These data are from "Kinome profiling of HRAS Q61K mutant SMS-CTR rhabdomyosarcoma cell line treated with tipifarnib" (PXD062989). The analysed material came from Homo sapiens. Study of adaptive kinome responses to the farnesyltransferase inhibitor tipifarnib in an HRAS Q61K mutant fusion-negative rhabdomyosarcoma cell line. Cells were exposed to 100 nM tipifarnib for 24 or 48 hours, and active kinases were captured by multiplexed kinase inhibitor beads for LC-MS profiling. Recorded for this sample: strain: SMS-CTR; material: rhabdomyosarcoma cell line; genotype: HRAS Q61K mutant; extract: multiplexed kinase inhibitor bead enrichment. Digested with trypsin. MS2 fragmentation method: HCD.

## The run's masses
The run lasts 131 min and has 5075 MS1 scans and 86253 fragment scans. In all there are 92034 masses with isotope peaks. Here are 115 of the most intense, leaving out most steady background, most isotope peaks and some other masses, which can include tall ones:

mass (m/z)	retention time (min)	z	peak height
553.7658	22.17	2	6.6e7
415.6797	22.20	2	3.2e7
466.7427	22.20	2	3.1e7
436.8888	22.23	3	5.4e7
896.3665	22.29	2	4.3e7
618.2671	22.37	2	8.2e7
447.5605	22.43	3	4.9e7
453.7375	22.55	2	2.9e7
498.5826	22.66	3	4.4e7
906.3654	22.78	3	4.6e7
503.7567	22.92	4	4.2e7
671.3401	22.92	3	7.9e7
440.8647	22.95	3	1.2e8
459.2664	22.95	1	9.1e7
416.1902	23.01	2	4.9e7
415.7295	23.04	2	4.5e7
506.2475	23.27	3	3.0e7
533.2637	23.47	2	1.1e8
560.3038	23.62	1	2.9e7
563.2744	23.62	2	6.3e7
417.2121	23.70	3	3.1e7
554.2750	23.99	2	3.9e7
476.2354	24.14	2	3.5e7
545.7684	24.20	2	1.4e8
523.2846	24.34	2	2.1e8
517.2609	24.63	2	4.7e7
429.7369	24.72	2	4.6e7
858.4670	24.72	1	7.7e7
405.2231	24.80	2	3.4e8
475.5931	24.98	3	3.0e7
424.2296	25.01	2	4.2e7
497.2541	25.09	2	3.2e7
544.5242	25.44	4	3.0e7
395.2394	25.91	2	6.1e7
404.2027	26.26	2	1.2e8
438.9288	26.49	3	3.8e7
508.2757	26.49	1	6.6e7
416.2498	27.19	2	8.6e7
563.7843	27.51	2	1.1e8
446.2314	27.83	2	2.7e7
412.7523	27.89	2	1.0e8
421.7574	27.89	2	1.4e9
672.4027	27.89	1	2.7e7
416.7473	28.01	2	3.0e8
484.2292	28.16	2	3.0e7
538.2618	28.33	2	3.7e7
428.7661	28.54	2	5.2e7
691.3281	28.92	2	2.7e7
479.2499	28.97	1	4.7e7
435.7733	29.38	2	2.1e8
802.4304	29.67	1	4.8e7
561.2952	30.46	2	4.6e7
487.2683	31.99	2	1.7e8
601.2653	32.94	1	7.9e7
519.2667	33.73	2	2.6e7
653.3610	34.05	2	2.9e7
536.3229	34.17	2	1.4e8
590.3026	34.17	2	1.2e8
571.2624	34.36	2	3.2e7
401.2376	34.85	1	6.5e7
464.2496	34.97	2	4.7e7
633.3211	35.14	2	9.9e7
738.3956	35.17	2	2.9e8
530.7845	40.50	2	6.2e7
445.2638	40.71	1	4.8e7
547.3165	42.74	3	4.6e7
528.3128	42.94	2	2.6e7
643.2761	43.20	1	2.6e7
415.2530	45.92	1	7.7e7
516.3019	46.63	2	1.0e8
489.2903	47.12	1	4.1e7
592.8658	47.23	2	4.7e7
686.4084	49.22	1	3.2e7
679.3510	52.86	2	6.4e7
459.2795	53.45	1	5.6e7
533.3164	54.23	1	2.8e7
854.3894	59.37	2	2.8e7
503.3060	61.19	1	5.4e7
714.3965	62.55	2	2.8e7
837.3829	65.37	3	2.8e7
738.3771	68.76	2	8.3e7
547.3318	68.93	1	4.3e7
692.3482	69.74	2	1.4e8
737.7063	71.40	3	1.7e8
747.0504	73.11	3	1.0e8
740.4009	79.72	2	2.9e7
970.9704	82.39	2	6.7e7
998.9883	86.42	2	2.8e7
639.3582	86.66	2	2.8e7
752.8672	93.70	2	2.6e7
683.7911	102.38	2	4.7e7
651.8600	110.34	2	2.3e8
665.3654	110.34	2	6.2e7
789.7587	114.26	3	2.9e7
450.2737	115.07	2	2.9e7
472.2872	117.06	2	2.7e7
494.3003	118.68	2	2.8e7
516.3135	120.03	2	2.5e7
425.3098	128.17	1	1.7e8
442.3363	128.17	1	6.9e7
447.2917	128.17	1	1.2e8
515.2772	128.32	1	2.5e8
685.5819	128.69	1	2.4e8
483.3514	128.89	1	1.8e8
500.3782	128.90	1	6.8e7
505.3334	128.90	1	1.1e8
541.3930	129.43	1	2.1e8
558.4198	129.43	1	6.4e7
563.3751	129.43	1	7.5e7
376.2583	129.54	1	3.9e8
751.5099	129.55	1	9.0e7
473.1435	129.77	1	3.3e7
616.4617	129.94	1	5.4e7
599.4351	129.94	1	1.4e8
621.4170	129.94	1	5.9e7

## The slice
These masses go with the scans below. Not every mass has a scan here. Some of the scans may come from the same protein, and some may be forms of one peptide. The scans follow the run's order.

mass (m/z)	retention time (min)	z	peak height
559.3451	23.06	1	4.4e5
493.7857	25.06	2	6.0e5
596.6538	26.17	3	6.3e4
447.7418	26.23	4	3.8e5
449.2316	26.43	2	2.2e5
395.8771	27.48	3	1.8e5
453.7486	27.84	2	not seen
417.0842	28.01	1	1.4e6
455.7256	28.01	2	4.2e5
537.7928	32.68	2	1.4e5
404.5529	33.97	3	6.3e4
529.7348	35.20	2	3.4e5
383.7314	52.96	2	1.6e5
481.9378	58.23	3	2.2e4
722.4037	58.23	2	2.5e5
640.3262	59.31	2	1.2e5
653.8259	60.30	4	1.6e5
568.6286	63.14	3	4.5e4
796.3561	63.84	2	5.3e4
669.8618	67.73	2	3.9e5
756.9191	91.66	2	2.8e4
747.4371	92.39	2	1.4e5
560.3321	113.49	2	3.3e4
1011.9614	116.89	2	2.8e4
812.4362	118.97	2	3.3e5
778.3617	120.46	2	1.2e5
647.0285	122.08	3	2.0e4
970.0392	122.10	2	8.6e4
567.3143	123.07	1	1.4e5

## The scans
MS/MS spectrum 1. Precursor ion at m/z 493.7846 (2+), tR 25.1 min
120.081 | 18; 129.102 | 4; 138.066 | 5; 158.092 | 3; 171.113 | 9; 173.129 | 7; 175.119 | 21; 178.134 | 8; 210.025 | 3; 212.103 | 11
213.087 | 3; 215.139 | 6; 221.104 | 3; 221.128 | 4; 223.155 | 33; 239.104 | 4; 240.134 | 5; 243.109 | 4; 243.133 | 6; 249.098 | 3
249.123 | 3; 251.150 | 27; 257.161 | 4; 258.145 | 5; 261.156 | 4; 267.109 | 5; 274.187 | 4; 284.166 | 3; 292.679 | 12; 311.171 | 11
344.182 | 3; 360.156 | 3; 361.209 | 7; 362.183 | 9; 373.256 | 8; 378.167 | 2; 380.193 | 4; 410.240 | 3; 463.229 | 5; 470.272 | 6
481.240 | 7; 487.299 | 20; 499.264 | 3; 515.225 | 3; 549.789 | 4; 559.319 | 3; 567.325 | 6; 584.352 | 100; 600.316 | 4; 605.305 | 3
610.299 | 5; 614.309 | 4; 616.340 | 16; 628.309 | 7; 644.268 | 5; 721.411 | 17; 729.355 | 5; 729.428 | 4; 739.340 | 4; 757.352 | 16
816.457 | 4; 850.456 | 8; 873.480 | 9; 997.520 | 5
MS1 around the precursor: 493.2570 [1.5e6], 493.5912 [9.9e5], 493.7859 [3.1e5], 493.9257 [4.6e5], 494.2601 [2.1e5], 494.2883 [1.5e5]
Identified fragments: y2 +NK (261.156); y5 +GQI (559.319); y6 +G (616.340); y7 +L (729.428); y8 +S (816.457); y9 +G (873.480); b2 +LG (171.113); b3 +S (258.145); y1-H2O (129.102); b3-H2O (240.134); b5-H2O (410.240)
Best match: LGSLGGQINK - 90%
Protein: DNA-dependent protein kinase catalytic subunit (PRKDC, P78527)

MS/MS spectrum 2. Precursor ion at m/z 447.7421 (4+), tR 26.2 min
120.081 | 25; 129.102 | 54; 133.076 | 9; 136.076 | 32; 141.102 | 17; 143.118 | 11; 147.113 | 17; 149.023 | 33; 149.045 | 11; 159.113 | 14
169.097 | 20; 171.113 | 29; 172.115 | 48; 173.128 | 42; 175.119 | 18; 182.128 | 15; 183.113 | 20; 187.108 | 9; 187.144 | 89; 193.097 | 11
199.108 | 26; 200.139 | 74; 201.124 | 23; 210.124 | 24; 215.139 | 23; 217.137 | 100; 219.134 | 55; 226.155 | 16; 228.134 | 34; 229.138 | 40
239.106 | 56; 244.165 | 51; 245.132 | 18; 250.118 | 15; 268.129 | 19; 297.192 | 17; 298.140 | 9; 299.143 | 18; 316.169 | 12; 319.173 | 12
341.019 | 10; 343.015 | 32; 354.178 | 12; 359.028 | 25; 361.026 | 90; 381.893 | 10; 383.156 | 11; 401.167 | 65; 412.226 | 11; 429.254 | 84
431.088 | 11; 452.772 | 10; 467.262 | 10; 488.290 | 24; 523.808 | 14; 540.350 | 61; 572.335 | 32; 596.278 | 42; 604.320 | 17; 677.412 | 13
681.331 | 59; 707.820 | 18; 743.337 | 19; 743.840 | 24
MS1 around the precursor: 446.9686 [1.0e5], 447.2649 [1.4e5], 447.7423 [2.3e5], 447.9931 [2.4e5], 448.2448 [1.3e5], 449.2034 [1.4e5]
Identified fragments: y1 +K (147.113); y2 +P (244.165); y5 +PAK (540.350); y6 +H (677.412); y8^2 +NL (452.772); y9^2 +A (488.290); y10^2 +A (523.808); y11^2 +P (572.335); y11^3 (381.893); b2 +MI (245.132); y1-H2O (129.102); y2-H2O (226.155); a2 (217.137)
Best match: MIPTSDPAANLHPAKPK - 99%
Protein: DNA-dependent protein kinase catalytic subunit (PRKDC, P78527)

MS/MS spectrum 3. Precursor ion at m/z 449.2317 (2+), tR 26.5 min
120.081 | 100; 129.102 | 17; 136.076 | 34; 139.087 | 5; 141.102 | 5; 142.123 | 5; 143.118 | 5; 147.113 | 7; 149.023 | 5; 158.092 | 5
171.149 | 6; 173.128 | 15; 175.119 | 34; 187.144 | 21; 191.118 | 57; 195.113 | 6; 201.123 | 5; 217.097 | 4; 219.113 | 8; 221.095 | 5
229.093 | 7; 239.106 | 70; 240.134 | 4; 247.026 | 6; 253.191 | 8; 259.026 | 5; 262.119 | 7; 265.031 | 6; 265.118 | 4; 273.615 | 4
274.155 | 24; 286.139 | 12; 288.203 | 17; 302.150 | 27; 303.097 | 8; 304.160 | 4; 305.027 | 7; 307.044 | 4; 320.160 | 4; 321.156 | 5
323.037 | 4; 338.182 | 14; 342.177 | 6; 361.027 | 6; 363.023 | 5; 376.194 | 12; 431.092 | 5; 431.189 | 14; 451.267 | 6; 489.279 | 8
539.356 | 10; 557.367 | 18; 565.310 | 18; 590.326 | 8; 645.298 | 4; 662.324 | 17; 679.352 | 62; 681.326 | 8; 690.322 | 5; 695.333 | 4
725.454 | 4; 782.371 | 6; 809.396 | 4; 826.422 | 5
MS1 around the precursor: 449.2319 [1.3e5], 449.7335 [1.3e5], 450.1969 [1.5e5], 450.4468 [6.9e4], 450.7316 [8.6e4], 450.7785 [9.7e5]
Identified fragments: y1 +R (175.119); y2 +Y (338.182); y3 +I (451.267); y4 +N (565.310); y5 +N (679.352); y6 +F (826.422); b2 +AF (219.113); y1-NH3 (158.092); y2-NH3 (321.156); y5-NH3 (662.324); y6-NH3 (809.396); a2 (191.118); int. NN (229.093); int. FN (262.119); int. NNI (342.177); F immonium (120.081); Y immonium (136.076)
Best match: AFNNIYR - 99%
Protein: DNA-dependent protein kinase catalytic subunit (PRKDC, P78527)

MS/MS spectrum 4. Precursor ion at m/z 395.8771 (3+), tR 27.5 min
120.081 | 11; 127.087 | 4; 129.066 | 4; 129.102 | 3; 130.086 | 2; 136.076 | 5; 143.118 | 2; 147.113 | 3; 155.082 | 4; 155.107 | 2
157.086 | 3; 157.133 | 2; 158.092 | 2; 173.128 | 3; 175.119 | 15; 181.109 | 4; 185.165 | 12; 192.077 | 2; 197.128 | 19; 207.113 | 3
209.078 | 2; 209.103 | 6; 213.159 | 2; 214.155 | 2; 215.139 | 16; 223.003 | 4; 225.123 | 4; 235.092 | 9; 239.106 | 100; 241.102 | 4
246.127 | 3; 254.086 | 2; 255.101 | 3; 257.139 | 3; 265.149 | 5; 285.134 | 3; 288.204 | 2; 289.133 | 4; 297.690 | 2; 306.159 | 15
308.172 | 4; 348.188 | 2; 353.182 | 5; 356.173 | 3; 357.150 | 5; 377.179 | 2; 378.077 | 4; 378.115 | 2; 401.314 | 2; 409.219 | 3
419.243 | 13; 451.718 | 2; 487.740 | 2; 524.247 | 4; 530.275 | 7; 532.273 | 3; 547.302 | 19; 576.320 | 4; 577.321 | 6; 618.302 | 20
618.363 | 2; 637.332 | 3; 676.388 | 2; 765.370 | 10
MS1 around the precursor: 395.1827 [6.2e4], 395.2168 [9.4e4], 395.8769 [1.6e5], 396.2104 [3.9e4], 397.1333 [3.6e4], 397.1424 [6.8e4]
Identified fragments: y1 +R (175.119); y5 (618.302); y6 +F (765.370); y7^2 +H (451.718); b2 +IV (213.159); y1-NH3 (158.092); a2 (185.165); F immonium (120.081)
Best match: IVAHFPMQSR - 98%
Protein: DNA-dependent protein kinase catalytic subunit (PRKDC, P78527)

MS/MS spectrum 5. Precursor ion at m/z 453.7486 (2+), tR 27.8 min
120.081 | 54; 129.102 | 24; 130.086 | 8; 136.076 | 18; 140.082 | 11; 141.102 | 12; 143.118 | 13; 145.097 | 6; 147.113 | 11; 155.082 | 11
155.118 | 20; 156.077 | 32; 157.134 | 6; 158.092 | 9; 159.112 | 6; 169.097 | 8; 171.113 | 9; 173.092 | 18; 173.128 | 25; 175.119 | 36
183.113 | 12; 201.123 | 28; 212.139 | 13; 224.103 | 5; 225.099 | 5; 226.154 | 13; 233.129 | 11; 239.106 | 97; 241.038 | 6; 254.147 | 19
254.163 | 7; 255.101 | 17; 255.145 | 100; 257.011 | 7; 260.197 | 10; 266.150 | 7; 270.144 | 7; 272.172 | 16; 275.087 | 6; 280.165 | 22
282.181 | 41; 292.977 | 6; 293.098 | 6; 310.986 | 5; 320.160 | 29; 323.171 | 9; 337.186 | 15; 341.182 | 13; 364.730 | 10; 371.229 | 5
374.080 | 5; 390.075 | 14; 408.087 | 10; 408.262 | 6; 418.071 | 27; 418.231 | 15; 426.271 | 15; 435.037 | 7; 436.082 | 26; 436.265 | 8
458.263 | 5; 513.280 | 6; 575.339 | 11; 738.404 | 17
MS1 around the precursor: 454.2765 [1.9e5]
Identified fragments: y1 +K (147.113); y2 +I (260.197); y5 +SVE (575.339); y6 +Y (738.404); y7^2 +P (418.231); b2 +AP (169.097); y1-H2O (129.102); y1-NH3 (130.086); y3-H2O (371.229); a2 (141.102); Y immonium (136.076)
Best match: APYSVEIK - 85% / another sequence or form - 15%
Protein: DNA-dependent protein kinase catalytic subunit (PRKDC, P78527)

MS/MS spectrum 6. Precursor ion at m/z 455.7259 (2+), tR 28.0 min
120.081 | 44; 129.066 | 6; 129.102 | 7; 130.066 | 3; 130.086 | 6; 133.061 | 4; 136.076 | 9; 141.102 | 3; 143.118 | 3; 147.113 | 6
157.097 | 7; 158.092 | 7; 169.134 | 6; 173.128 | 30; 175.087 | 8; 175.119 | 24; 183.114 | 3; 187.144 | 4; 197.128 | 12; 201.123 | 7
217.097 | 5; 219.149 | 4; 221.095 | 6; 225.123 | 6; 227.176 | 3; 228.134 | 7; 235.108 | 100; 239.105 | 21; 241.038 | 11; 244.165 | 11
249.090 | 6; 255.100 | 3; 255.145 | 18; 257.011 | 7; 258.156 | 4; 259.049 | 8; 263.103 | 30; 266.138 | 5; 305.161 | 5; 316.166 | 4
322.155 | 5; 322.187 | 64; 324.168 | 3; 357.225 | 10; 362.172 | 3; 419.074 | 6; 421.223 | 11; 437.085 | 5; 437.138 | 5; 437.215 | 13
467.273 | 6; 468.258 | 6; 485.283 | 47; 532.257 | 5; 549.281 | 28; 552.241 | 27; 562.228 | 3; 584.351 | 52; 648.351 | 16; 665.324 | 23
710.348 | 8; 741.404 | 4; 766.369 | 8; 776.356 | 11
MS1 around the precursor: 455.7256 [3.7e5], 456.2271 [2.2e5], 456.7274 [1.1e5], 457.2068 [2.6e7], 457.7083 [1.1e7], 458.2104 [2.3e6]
Identified fragments: y1 +R (175.119); y2 +M[+15.9949] (322.155); y3 +V (421.223); y4 +Q (549.281); y5 +V (648.351); b2 +DF (263.103); b3 +V (362.172); y1-NH3 (158.092); y2-CH4SO (258.156); y3-CH4SO (357.225); y4-CH4SO (485.283); y4-NH3 (532.257); y5-CH4SO (584.351); y5-NH3^2 (316.166); a2 (235.108); F immonium (120.081)
Best match: DFVQVM[+15.9949]R - 99%
Protein: DNA-dependent protein kinase catalytic subunit (PRKDC, P78527)

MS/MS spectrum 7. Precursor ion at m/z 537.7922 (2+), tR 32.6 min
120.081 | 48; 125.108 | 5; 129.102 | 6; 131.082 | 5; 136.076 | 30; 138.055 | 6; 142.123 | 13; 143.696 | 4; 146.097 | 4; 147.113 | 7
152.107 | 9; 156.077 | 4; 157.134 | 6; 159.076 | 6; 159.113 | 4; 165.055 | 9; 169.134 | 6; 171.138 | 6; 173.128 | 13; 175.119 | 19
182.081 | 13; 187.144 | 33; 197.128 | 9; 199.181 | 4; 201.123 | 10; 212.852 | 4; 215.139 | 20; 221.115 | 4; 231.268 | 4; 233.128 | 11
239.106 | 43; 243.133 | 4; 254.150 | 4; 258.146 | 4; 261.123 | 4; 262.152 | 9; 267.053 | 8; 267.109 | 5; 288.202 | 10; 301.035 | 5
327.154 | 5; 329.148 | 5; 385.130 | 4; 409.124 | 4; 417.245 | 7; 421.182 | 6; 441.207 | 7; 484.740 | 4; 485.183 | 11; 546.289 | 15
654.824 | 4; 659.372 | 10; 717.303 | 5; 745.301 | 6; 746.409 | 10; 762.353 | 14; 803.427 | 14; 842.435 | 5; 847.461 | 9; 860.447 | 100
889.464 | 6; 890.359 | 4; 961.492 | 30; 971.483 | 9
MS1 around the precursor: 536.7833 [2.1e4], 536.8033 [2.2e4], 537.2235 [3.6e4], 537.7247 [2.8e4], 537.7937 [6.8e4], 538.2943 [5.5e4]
Identified fragments: y1 +R (175.119); y2 +L (288.202); y3 +E (417.245); y4 +E (546.289); y5 +L (659.372); y6 +S (746.409); y7 +G (803.427); y8 +G (860.447); y9 +T (961.492); b2 +LT (215.139); y8-H2O (842.435); b2-H2O (197.128); b3-H2O (254.150); a2 (187.144); int. TG-CO (131.082); int. TG (159.076); int. SL-CO (173.128); int. SL (201.123); int. LE (243.133); int. GSL (258.146)
Best match: LTGGSLEELR - 99%
Protein: DNA-dependent protein kinase catalytic subunit (PRKDC, P78527)

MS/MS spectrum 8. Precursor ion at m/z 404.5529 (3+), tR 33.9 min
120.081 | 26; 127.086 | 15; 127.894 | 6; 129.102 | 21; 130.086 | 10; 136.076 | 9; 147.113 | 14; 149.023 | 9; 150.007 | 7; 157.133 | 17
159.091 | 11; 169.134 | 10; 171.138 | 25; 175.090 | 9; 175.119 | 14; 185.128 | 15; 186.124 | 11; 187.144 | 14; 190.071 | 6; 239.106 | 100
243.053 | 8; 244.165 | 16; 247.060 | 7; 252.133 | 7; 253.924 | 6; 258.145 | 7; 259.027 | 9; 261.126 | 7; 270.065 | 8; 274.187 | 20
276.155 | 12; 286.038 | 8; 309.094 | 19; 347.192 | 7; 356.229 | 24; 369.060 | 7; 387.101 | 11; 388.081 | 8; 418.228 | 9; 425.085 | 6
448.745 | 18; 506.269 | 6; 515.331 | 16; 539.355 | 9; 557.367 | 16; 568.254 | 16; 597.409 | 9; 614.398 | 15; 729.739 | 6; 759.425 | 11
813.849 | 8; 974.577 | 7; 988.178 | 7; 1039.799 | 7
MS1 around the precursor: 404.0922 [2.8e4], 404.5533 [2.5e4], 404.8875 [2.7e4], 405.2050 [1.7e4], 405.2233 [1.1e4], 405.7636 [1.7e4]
Identified fragments: y1 +K (147.113); y2 +E (276.155); y3 +A (347.192); y4 +A (418.228); y7 +DII (759.425); y8^2 +H (448.745); b2 +IA (185.128); b5 +MHD (568.254); y1-H2O (129.102); y1-NH3 (130.086); y2-H2O (258.145); a2 (157.133)
Best match: IAMHDIIAAEK - 99%
Protein: DNA-dependent protein kinase catalytic subunit (PRKDC, P78527)

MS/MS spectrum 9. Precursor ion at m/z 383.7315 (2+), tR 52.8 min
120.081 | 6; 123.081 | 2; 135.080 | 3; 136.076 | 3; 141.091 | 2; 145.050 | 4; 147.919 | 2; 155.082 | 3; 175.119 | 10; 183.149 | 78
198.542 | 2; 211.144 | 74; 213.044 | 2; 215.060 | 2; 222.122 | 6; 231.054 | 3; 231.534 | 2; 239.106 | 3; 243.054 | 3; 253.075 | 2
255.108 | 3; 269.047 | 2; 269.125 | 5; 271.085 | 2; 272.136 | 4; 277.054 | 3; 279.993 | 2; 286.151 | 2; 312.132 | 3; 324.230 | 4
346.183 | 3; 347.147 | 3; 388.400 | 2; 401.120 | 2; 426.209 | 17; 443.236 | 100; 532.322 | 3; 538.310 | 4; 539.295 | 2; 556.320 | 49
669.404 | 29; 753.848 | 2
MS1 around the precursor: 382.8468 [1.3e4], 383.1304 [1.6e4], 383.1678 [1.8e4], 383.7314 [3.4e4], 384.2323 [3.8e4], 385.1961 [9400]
Identified fragments: y1 +R (175.119); y3 +GN (346.183); y4 +P (443.236); y4^2 (222.122); y5 +L (556.320); y6 +L (669.404); b2 +PL (211.144); b3 +L (324.230); y2-NH3 (272.136); y4-NH3 (426.209); y5-NH3 (539.295); a2 (183.149); int. PG (155.082); int. PGN (269.125)
Best match: PLLPGNR - 99%
Protein: DNA-dependent protein kinase catalytic subunit (PRKDC, P78527)

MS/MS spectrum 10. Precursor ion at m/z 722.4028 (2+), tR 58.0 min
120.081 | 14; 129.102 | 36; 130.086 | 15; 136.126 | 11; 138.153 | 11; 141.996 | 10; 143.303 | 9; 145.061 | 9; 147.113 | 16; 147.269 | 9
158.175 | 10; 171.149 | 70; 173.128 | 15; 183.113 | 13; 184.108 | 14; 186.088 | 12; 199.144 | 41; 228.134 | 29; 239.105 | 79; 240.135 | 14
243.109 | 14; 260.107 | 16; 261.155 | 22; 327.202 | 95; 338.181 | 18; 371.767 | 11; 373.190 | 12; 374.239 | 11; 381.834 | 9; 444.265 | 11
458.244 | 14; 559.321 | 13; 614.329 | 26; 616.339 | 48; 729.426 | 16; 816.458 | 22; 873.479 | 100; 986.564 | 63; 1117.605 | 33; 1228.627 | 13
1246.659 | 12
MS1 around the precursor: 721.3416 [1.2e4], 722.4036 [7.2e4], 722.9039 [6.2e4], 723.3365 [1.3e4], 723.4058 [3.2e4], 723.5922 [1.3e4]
Against scan 1, this peptide measures about 457.24 Da heavier. Shared peaks include that scan's y2, y5, y6, y7, y8 and y9.
Identified fragments: y1 +K (147.113); y2 +N (261.155); y3 +I (374.239); y5 +GQ (559.321); y6 +G (616.339); y7 +L (729.426); y8 +S (816.458); y9 +G (873.479); y10 +L (986.564); y11 +M (1117.605); b2 +VV (199.144); b3 +Q (327.202); b4 +M (458.244); y1-H2O (129.102); y1-NH3 (130.086); y12-NH3 (1228.627); y12-H2O^2 (614.329); a2 (171.149); int. GS (145.061); int. GQ (186.088); int. VQ (228.134); int. GGQ (243.109); int. QM (260.107); int. QML (373.190)
Best match: VVQMLGSLGGQINK - 99%
Protein: DNA-dependent protein kinase catalytic subunit (PRKDC, P78527)

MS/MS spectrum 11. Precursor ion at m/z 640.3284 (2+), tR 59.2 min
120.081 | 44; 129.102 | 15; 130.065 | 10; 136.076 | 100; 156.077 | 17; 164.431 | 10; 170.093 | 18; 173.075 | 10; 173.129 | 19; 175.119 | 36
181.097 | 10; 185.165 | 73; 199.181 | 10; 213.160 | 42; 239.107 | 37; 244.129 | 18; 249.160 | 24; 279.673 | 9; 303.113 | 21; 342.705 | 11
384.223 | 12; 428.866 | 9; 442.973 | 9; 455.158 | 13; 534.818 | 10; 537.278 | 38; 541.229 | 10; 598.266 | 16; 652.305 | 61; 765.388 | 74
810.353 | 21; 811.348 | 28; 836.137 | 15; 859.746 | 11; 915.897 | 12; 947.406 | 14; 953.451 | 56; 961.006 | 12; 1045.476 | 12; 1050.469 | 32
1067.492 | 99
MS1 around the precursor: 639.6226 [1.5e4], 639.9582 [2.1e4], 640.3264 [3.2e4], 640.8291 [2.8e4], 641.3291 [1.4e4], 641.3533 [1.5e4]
Identified fragments: y1 +R (175.119); y4 +QSF (537.278); y5 +D (652.305); y6 +L (765.388); y8 +GM (953.451); y9 +N (1067.492); b2 +VL (213.160); b4 +NG (384.223); y9-NH3 (1050.469); a2 (185.165); int. NGM (303.113); F immonium (120.081)
Best match: VLNGMLDQSFR - 99%
Protein: DNA-dependent protein kinase catalytic subunit (PRKDC, P78527)

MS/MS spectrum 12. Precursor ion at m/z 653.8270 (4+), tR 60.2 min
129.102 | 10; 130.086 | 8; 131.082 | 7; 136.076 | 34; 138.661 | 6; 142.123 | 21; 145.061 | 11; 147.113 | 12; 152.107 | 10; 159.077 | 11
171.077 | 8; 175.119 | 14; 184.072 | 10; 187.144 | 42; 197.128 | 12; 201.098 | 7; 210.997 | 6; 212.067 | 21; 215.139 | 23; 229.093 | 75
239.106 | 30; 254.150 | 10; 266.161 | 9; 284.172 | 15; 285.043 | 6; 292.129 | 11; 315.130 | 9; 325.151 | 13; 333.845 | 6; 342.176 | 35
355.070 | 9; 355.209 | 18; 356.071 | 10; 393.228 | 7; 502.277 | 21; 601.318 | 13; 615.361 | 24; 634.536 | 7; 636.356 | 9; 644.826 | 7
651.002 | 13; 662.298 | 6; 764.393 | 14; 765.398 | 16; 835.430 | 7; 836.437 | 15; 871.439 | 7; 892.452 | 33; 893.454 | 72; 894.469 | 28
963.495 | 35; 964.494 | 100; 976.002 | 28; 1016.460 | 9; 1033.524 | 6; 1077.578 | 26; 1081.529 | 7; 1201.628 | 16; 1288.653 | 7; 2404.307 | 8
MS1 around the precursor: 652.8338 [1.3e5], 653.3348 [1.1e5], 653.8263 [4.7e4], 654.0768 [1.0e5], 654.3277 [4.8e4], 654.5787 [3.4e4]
Identified fragments: y1 +K (147.113); y2 +H (284.172); y3 +A (355.209); y4 +F (502.277); y5 +L (615.361); y11 (1201.628); y11^2 (601.318); y12 +S (1288.653); y12^2 (644.826); y18^2 (976.002); y18^3 (651.002); y19^2 +D (1033.524); b2 +LT (215.139); b7 (662.298); y1-H2O (129.102); y1-NH3 (130.086); y2-H2O (266.161); b2-H2O (197.128); b3-H2O (254.150); a2 (187.144); parent^3 (871.439)
Best match: LTGSSTDPLVDHTSPSSDSLLFAHK - 90%
Protein: DNA-dependent protein kinase catalytic subunit (PRKDC, P78527)

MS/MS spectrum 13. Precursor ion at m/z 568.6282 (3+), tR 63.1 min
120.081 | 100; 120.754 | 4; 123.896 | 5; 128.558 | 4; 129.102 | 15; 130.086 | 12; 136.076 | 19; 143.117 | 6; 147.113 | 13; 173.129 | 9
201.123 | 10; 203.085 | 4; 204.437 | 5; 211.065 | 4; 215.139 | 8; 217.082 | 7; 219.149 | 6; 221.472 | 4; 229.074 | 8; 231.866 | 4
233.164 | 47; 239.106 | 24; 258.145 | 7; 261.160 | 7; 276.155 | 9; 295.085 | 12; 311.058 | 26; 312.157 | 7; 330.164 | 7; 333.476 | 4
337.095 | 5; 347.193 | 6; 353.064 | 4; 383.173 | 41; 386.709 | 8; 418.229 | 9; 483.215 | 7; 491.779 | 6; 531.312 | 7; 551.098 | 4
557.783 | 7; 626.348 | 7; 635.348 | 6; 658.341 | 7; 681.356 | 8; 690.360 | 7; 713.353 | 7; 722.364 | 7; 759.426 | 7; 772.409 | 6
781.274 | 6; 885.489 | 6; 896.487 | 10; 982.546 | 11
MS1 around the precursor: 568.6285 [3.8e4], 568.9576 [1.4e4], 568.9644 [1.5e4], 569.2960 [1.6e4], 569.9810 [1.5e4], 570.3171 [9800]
Compared with scan 8, this peptide measures about 492.23 Da heavier. Recurring here: scan 8's y1, y2, y3, y4 and y7.
Identified fragments: y1 +K (147.113); y2 +E (276.155); y3 +A (347.193); y4 +A (418.229); y5 +I (531.312); y7 +DI (759.426); y8 +H (896.487); y10^2 +AM[+15.9949] (557.783); y13^2 +ESI (722.364); b2 +FL (261.160); y1-H2O (129.102); y1-NH3 (130.086); y2-H2O (258.145); y3-NH3 (330.164); y13-CH4SO^2 (690.360); y13-H2O^2 (713.353); a2 (233.164); int. SI-CO (173.129); int. SI (201.123); int. ES (217.082); F immonium (120.081)
Best match: FLESIAM[+15.9949]HDIIAAEK - 99%
Protein: DNA-dependent protein kinase catalytic subunit (PRKDC, P78527)

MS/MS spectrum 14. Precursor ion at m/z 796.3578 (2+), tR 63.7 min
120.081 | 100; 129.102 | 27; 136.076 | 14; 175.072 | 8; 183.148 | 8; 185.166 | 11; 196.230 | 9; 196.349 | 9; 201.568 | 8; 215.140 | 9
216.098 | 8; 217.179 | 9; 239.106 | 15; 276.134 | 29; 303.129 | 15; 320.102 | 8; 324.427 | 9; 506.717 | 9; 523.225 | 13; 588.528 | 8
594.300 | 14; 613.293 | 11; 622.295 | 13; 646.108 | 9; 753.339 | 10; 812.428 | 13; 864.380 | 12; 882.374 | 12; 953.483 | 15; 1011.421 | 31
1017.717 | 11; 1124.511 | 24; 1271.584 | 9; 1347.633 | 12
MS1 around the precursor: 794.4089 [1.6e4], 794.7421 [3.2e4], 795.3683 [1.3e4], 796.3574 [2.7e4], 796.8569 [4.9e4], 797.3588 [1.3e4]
Identified fragments: b4 (523.225); b5 +V (622.295); b6 +M (753.339); b7 +E (882.374); b8 +E (1011.421); b9 +L (1124.511); b10 +F (1271.584); y2-H2O (175.072); y3-H2O (303.129); b7-H2O (864.380); a5 (594.300); int. QS (216.098); int. FQ (276.134); F immonium (120.081)
Best match: EQQHVMEELFQSS - 99%
Protein: DNA-dependent protein kinase catalytic subunit (PRKDC, P78527)

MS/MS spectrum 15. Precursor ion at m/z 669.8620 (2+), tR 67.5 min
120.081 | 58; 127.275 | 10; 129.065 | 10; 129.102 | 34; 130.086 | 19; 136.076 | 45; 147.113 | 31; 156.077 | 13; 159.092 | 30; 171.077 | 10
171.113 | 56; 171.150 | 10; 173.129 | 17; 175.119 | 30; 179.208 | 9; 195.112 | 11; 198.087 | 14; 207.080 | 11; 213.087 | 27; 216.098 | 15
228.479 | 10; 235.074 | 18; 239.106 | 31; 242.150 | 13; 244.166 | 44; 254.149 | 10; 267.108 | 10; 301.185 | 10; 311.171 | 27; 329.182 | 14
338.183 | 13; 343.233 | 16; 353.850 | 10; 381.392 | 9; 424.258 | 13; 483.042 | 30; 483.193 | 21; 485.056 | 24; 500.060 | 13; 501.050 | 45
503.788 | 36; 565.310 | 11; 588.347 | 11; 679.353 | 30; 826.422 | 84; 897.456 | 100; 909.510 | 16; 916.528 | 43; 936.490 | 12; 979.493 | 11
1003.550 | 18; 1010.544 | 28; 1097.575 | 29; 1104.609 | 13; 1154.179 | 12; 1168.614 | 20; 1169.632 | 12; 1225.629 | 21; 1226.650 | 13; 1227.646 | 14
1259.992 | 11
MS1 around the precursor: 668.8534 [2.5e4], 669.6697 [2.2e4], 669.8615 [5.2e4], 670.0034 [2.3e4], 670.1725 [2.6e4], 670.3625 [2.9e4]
Compared with scan 3, the neutral mass is about 441.26 Da heavier. Recurring here: that scan's y1, y2, y4, y5 and y6.
Identified fragments: y1 +R (175.119); y2 +Y (338.183); y4 +NI (565.310); y5 +N (679.353); y6 +F (826.422); y7 +A (897.456); y8 +L (1010.544); y9 +S (1097.575); y10 +A (1168.614); y11 +G (1225.629); b2 +LG (171.113); b3 +A (242.150); b4 +S (329.182); b4-H2O (311.171); b5-H2O (424.258); a4 (301.185); int. GA (129.065); int. GAS-H2O (198.087); int. GAS (216.098); F immonium (120.081); Y immonium (136.076)
Best match: LGASLAFNNIYR - 99%
Protein: DNA-dependent protein kinase catalytic subunit (PRKDC, P78527)

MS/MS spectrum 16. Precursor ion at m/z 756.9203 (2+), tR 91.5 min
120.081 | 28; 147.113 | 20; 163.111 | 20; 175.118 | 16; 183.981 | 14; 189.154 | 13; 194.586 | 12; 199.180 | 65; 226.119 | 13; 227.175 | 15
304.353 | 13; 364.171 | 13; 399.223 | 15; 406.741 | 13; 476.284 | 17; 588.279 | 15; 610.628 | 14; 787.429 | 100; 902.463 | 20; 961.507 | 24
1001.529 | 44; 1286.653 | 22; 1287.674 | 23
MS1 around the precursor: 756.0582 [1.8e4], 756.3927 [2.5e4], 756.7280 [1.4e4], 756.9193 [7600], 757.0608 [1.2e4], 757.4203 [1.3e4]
Identified fragments: y1 +R (175.118); y4 +STL (476.284); y7 +PVD (787.429); y8 +D (902.463); y9 +V (1001.529); y12 +DGI (1286.653); b2 +IL (227.175); b4 +DG (399.223); a2 (199.180)
Best match: ILDGIVDPVDSTLR - 99%
Protein: DNA-dependent protein kinase catalytic subunit (PRKDC, P78527)

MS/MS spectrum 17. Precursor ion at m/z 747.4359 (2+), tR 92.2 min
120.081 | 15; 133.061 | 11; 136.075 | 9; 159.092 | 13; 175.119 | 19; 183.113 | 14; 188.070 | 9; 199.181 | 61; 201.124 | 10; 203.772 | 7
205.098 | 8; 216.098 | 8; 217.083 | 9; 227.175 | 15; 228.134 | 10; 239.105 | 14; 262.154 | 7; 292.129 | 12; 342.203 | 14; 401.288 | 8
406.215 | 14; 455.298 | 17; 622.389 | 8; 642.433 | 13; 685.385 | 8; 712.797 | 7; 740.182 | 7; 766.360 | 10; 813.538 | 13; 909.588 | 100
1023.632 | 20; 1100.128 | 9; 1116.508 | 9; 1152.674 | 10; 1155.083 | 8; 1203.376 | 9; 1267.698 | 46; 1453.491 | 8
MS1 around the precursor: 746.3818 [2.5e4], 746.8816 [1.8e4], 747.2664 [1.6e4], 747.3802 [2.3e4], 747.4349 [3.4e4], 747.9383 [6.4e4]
Identified fragments: y1 +R (175.119); y3 +II (401.288); y5 +QL (642.433); y8 +PGL (909.588); y8^2 (455.298); y9 +N (1023.632); y10 +E (1152.674); y11 +D (1267.698); b2 +LI (227.175); b3 +D (342.203); a2 (199.181); int. PGLQLI (622.389)
Best match: LIDENPGLQLIIR - 99%
Protein: DNA-dependent protein kinase catalytic subunit (PRKDC, P78527)

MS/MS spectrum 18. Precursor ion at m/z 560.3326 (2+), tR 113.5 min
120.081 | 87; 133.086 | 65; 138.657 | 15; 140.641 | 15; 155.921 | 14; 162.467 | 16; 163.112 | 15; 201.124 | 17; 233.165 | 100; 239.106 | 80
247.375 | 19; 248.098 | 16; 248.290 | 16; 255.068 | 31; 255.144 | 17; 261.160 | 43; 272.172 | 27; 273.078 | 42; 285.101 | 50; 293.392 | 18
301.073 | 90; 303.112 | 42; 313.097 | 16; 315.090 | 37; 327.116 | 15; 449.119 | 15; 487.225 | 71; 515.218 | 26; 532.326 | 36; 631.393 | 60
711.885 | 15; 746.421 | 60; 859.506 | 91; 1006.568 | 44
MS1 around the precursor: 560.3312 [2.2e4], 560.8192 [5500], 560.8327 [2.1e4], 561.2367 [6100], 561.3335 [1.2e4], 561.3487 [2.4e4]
Identified fragments: y2 +PR (272.172); y4 +FL (532.326); y5 +V (631.393); y6 +D (746.421); y7 +L (859.506); y8 +F (1006.568); b2 +IF (261.160); y2-NH3 (255.144); a2 (233.165); F immonium (120.081)
Best match: IFLDVFLPR - 99%
Protein: DNA-dependent protein kinase catalytic subunit (PRKDC, P78527)

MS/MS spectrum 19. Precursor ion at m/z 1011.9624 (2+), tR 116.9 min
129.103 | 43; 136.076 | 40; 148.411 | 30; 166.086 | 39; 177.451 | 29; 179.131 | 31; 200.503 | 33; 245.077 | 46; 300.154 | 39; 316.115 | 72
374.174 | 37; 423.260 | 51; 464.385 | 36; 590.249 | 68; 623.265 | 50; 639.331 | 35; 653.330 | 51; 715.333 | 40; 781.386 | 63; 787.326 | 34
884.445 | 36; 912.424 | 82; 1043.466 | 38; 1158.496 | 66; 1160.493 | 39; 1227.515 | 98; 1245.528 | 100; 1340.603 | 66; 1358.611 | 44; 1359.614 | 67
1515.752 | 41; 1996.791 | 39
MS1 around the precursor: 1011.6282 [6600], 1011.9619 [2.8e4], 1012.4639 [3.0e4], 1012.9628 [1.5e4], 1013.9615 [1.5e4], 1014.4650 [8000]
Identified fragments: y1 +F (166.086); b6 (653.330); b7 +Q (781.386); b8 +M (912.424); b9 +M (1043.466); b10 +D (1158.496); b11 +S (1245.528); b11^2 (623.265); b12 +I (1358.611); b11-H2O (1227.515); b12-H2O (1340.603); int. DE (245.077); int. LAD (300.154); int. ADE (316.115); b12 M+1 (1359.614)
Best match: HLLSSDQMMDSILADEAF - 90%
Protein: DNA-dependent protein kinase catalytic subunit (PRKDC, P78527)

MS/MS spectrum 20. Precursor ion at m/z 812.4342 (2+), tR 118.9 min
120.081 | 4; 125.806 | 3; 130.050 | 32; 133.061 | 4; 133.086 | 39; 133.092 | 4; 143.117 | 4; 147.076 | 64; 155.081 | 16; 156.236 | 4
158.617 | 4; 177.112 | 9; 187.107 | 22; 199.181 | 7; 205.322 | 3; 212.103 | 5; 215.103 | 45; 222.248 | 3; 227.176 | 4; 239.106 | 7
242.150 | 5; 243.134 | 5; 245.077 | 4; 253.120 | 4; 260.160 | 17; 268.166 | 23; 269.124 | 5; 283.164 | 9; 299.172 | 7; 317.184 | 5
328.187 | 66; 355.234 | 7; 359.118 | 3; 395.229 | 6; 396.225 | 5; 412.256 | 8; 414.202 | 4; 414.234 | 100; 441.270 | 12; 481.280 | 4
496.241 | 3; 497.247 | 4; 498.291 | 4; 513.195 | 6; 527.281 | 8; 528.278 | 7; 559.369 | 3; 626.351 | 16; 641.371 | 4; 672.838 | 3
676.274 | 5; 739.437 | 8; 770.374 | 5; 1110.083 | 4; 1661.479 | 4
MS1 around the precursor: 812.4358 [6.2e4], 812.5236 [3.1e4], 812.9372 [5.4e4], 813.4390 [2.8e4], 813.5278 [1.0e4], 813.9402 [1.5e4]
Identified fragments: y1 +Q (147.076); y2 +L (260.160); y3 +G (317.184); y4 +P (414.234); y5 +N (528.278); b2 +DV (215.103); b3 +L (328.187); b4 +I (441.270); b6 +QG (626.351); b7 +L (739.437); y1-NH3 (130.050); y2-H2O (242.150); y2-NH3 (243.134); y3-H2O (299.172); y4-H2O (396.225); a2 (187.107); int. PG (155.081); int. LI-CO (199.181); int. NP (212.103); int. LI (227.176); int. DE (245.077); int. PGL (268.166); int. NPG (269.124); int. LIQ (355.234); int. DEN (359.118); int. LIQG (412.256)
Best match: DVLIQGLIDENPGLQ - 98%
Protein: DNA-dependent protein kinase catalytic subunit (PRKDC, P78527)

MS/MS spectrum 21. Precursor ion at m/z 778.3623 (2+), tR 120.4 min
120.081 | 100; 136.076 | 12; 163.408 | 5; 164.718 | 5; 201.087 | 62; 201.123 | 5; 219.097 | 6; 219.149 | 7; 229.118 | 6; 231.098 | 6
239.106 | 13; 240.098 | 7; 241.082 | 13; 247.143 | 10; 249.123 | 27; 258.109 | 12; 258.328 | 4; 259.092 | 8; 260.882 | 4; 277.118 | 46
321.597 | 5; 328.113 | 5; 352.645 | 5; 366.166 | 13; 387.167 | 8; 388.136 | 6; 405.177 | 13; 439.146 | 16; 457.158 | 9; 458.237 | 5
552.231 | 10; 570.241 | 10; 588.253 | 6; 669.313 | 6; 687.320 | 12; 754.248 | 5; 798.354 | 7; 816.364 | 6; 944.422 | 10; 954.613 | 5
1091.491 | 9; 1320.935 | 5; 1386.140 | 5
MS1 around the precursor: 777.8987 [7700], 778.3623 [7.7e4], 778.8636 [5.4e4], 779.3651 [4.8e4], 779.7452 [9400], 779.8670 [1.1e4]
Identified fragments: y2 +EA (219.097); y3 +F (366.166); b2 +EE (259.092); b3 +E (388.136); b5 +SL (588.253); b6 +V (687.320); b7 +E (816.364); b8 +Q (944.422); b9 +F (1091.491); y2-H2O (201.087); b2-H2O (241.082); b4-H2O (457.158); b5-H2O (570.241); b6-H2O (669.313); b7-H2O (798.354); a2 (231.098); int. SL (201.123); int. FV-CO (219.149); int. VE (229.118); int. EQ-H2O (240.098); int. FV (247.143); int. FE-CO (249.123); int. EQ (258.109); int. FE (277.118); int. EQF-H2O (387.167); int. EQF (405.177); F immonium (120.081)
Best match: EEESLVEQFVFEA - 99%
Protein: DNA-dependent protein kinase catalytic subunit (PRKDC, P78527)

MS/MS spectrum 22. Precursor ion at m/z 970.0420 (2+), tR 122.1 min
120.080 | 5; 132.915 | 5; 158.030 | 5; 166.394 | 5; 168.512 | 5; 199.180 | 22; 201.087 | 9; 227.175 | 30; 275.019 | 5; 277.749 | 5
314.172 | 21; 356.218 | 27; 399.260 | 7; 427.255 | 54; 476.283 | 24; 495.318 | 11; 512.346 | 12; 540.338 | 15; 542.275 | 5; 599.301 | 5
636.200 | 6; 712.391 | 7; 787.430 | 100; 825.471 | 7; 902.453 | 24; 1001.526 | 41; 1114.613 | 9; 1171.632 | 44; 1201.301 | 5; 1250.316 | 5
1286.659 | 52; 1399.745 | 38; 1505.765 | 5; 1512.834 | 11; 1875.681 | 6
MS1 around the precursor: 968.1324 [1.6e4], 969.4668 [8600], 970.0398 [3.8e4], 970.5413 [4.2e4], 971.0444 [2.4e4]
Compared with scan 16, the neutral mass is about 426.24 Da heavier. Recurring here: that scan's b2, y4, y7, y8, y9 and y12. Shifted by that mass: scan 16's b4 to 825.471 (b8 here).
Identified fragments: y4 (476.283); y7 +PVD (787.430); y8 +D (902.453); y9 +V (1001.526); y10 +I (1114.613); y11 +G (1171.632); y12 +D (1286.659); y13 +L (1399.745); y14 +I (1512.834); b2 +LL (227.175); b3 +E (356.218); b4 +A (427.255); b5 +I (540.338); b8 +LDG (825.471); a2 (199.180); a4 (399.260); a5 (512.346); int. EA (201.087); int. LEA (314.172)
Best match: LLEAILDGIVDPVDSTLR - 99%
Protein: DNA-dependent protein kinase catalytic subunit (PRKDC, P78527)

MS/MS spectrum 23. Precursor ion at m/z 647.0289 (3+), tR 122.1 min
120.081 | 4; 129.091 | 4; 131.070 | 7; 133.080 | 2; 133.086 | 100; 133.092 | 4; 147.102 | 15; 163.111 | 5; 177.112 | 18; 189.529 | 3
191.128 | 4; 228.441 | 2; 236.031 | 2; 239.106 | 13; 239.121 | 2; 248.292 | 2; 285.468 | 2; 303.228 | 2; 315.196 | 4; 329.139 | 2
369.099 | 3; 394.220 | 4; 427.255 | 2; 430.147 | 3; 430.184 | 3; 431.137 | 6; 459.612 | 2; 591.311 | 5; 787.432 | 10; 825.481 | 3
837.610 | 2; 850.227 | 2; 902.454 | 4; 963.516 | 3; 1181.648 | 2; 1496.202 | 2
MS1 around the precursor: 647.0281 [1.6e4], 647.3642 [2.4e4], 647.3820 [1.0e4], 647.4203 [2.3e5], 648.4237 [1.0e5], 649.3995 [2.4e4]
The same neutral mass as scan 22, in a different charge state and at about the same time. Recurring here: scan 22's b4, b8, y7 and y8.
Identified fragments: y5 (591.311); y7 +PV (787.432); y7^2 (394.220); y8 +D (902.454); b4 (427.255); b8 (825.481)
Best match: LLEAILDGIVDPVDSTLR - 90%
Protein: DNA-dependent protein kinase catalytic subunit (PRKDC, P78527)

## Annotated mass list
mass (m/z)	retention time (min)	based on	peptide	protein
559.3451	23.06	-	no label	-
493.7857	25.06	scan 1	LGSLGGQINK	PRKDC
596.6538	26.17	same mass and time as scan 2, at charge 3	MIPTSDPAANLHPAKPK	PRKDC
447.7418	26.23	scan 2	MIPTSDPAANLHPAKPK	PRKDC
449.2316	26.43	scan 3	AFNNIYR	PRKDC
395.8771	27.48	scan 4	IVAHFPMQSR	PRKDC
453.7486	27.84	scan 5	APYSVEIK	PRKDC
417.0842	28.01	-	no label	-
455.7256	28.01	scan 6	DFVQVM[+15.9949]R	PRKDC
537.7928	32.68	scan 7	LTGGSLEELR	PRKDC
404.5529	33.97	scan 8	IAMHDIIAAEK	PRKDC
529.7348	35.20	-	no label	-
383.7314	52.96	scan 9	PLLPGNR	PRKDC
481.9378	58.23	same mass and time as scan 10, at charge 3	VVQMLGSLGGQINK	PRKDC
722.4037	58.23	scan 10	VVQMLGSLGGQINK	PRKDC
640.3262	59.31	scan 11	VLNGMLDQSFR	PRKDC
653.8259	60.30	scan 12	LTGSSTDPLVDHTSPSSDSLLFAHK	PRKDC
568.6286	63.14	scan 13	FLESIAM[+15.9949]HDIIAAEK	PRKDC
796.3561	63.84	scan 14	EQQHVMEELFQSS	PRKDC
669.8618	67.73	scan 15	LGASLAFNNIYR	PRKDC
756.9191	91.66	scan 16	ILDGIVDPVDSTLR	PRKDC
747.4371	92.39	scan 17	LIDENPGLQLIIR	PRKDC
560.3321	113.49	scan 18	IFLDVFLPR	PRKDC
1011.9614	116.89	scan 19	HLLSSDQMMDSILADEAF	PRKDC
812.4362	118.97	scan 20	DVLIQGLIDENPGLQ	PRKDC
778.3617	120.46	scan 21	EEESLVEQFVFEA	PRKDC
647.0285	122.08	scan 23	LLEAILDGIVDPVDSTLR	PRKDC
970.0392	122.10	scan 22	LLEAILDGIVDPVDSTLR	PRKDC
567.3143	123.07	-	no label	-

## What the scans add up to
- Scans 1, 2, 3, 4, 5, 6, 7, 8, 9, 10, 11, 12, 13, 14, 15, 16, 17, 18, 19, 20, 21, 22 and 23: 22 peptides of DNA-dependent protein kinase catalytic subunit (PRKDC, P78527). These scans cover residues 101-108, 533-550, 602-618, 855-868, 905-913, 1009-1026, 1076-1087, 1091-1103, 1196-1202, 1297-1311, 1596-1606, 1702-1711, 1718-1727, 1769-1781, 2419-2425, 2504-2522 and 2659-2683 of its 4128 residues.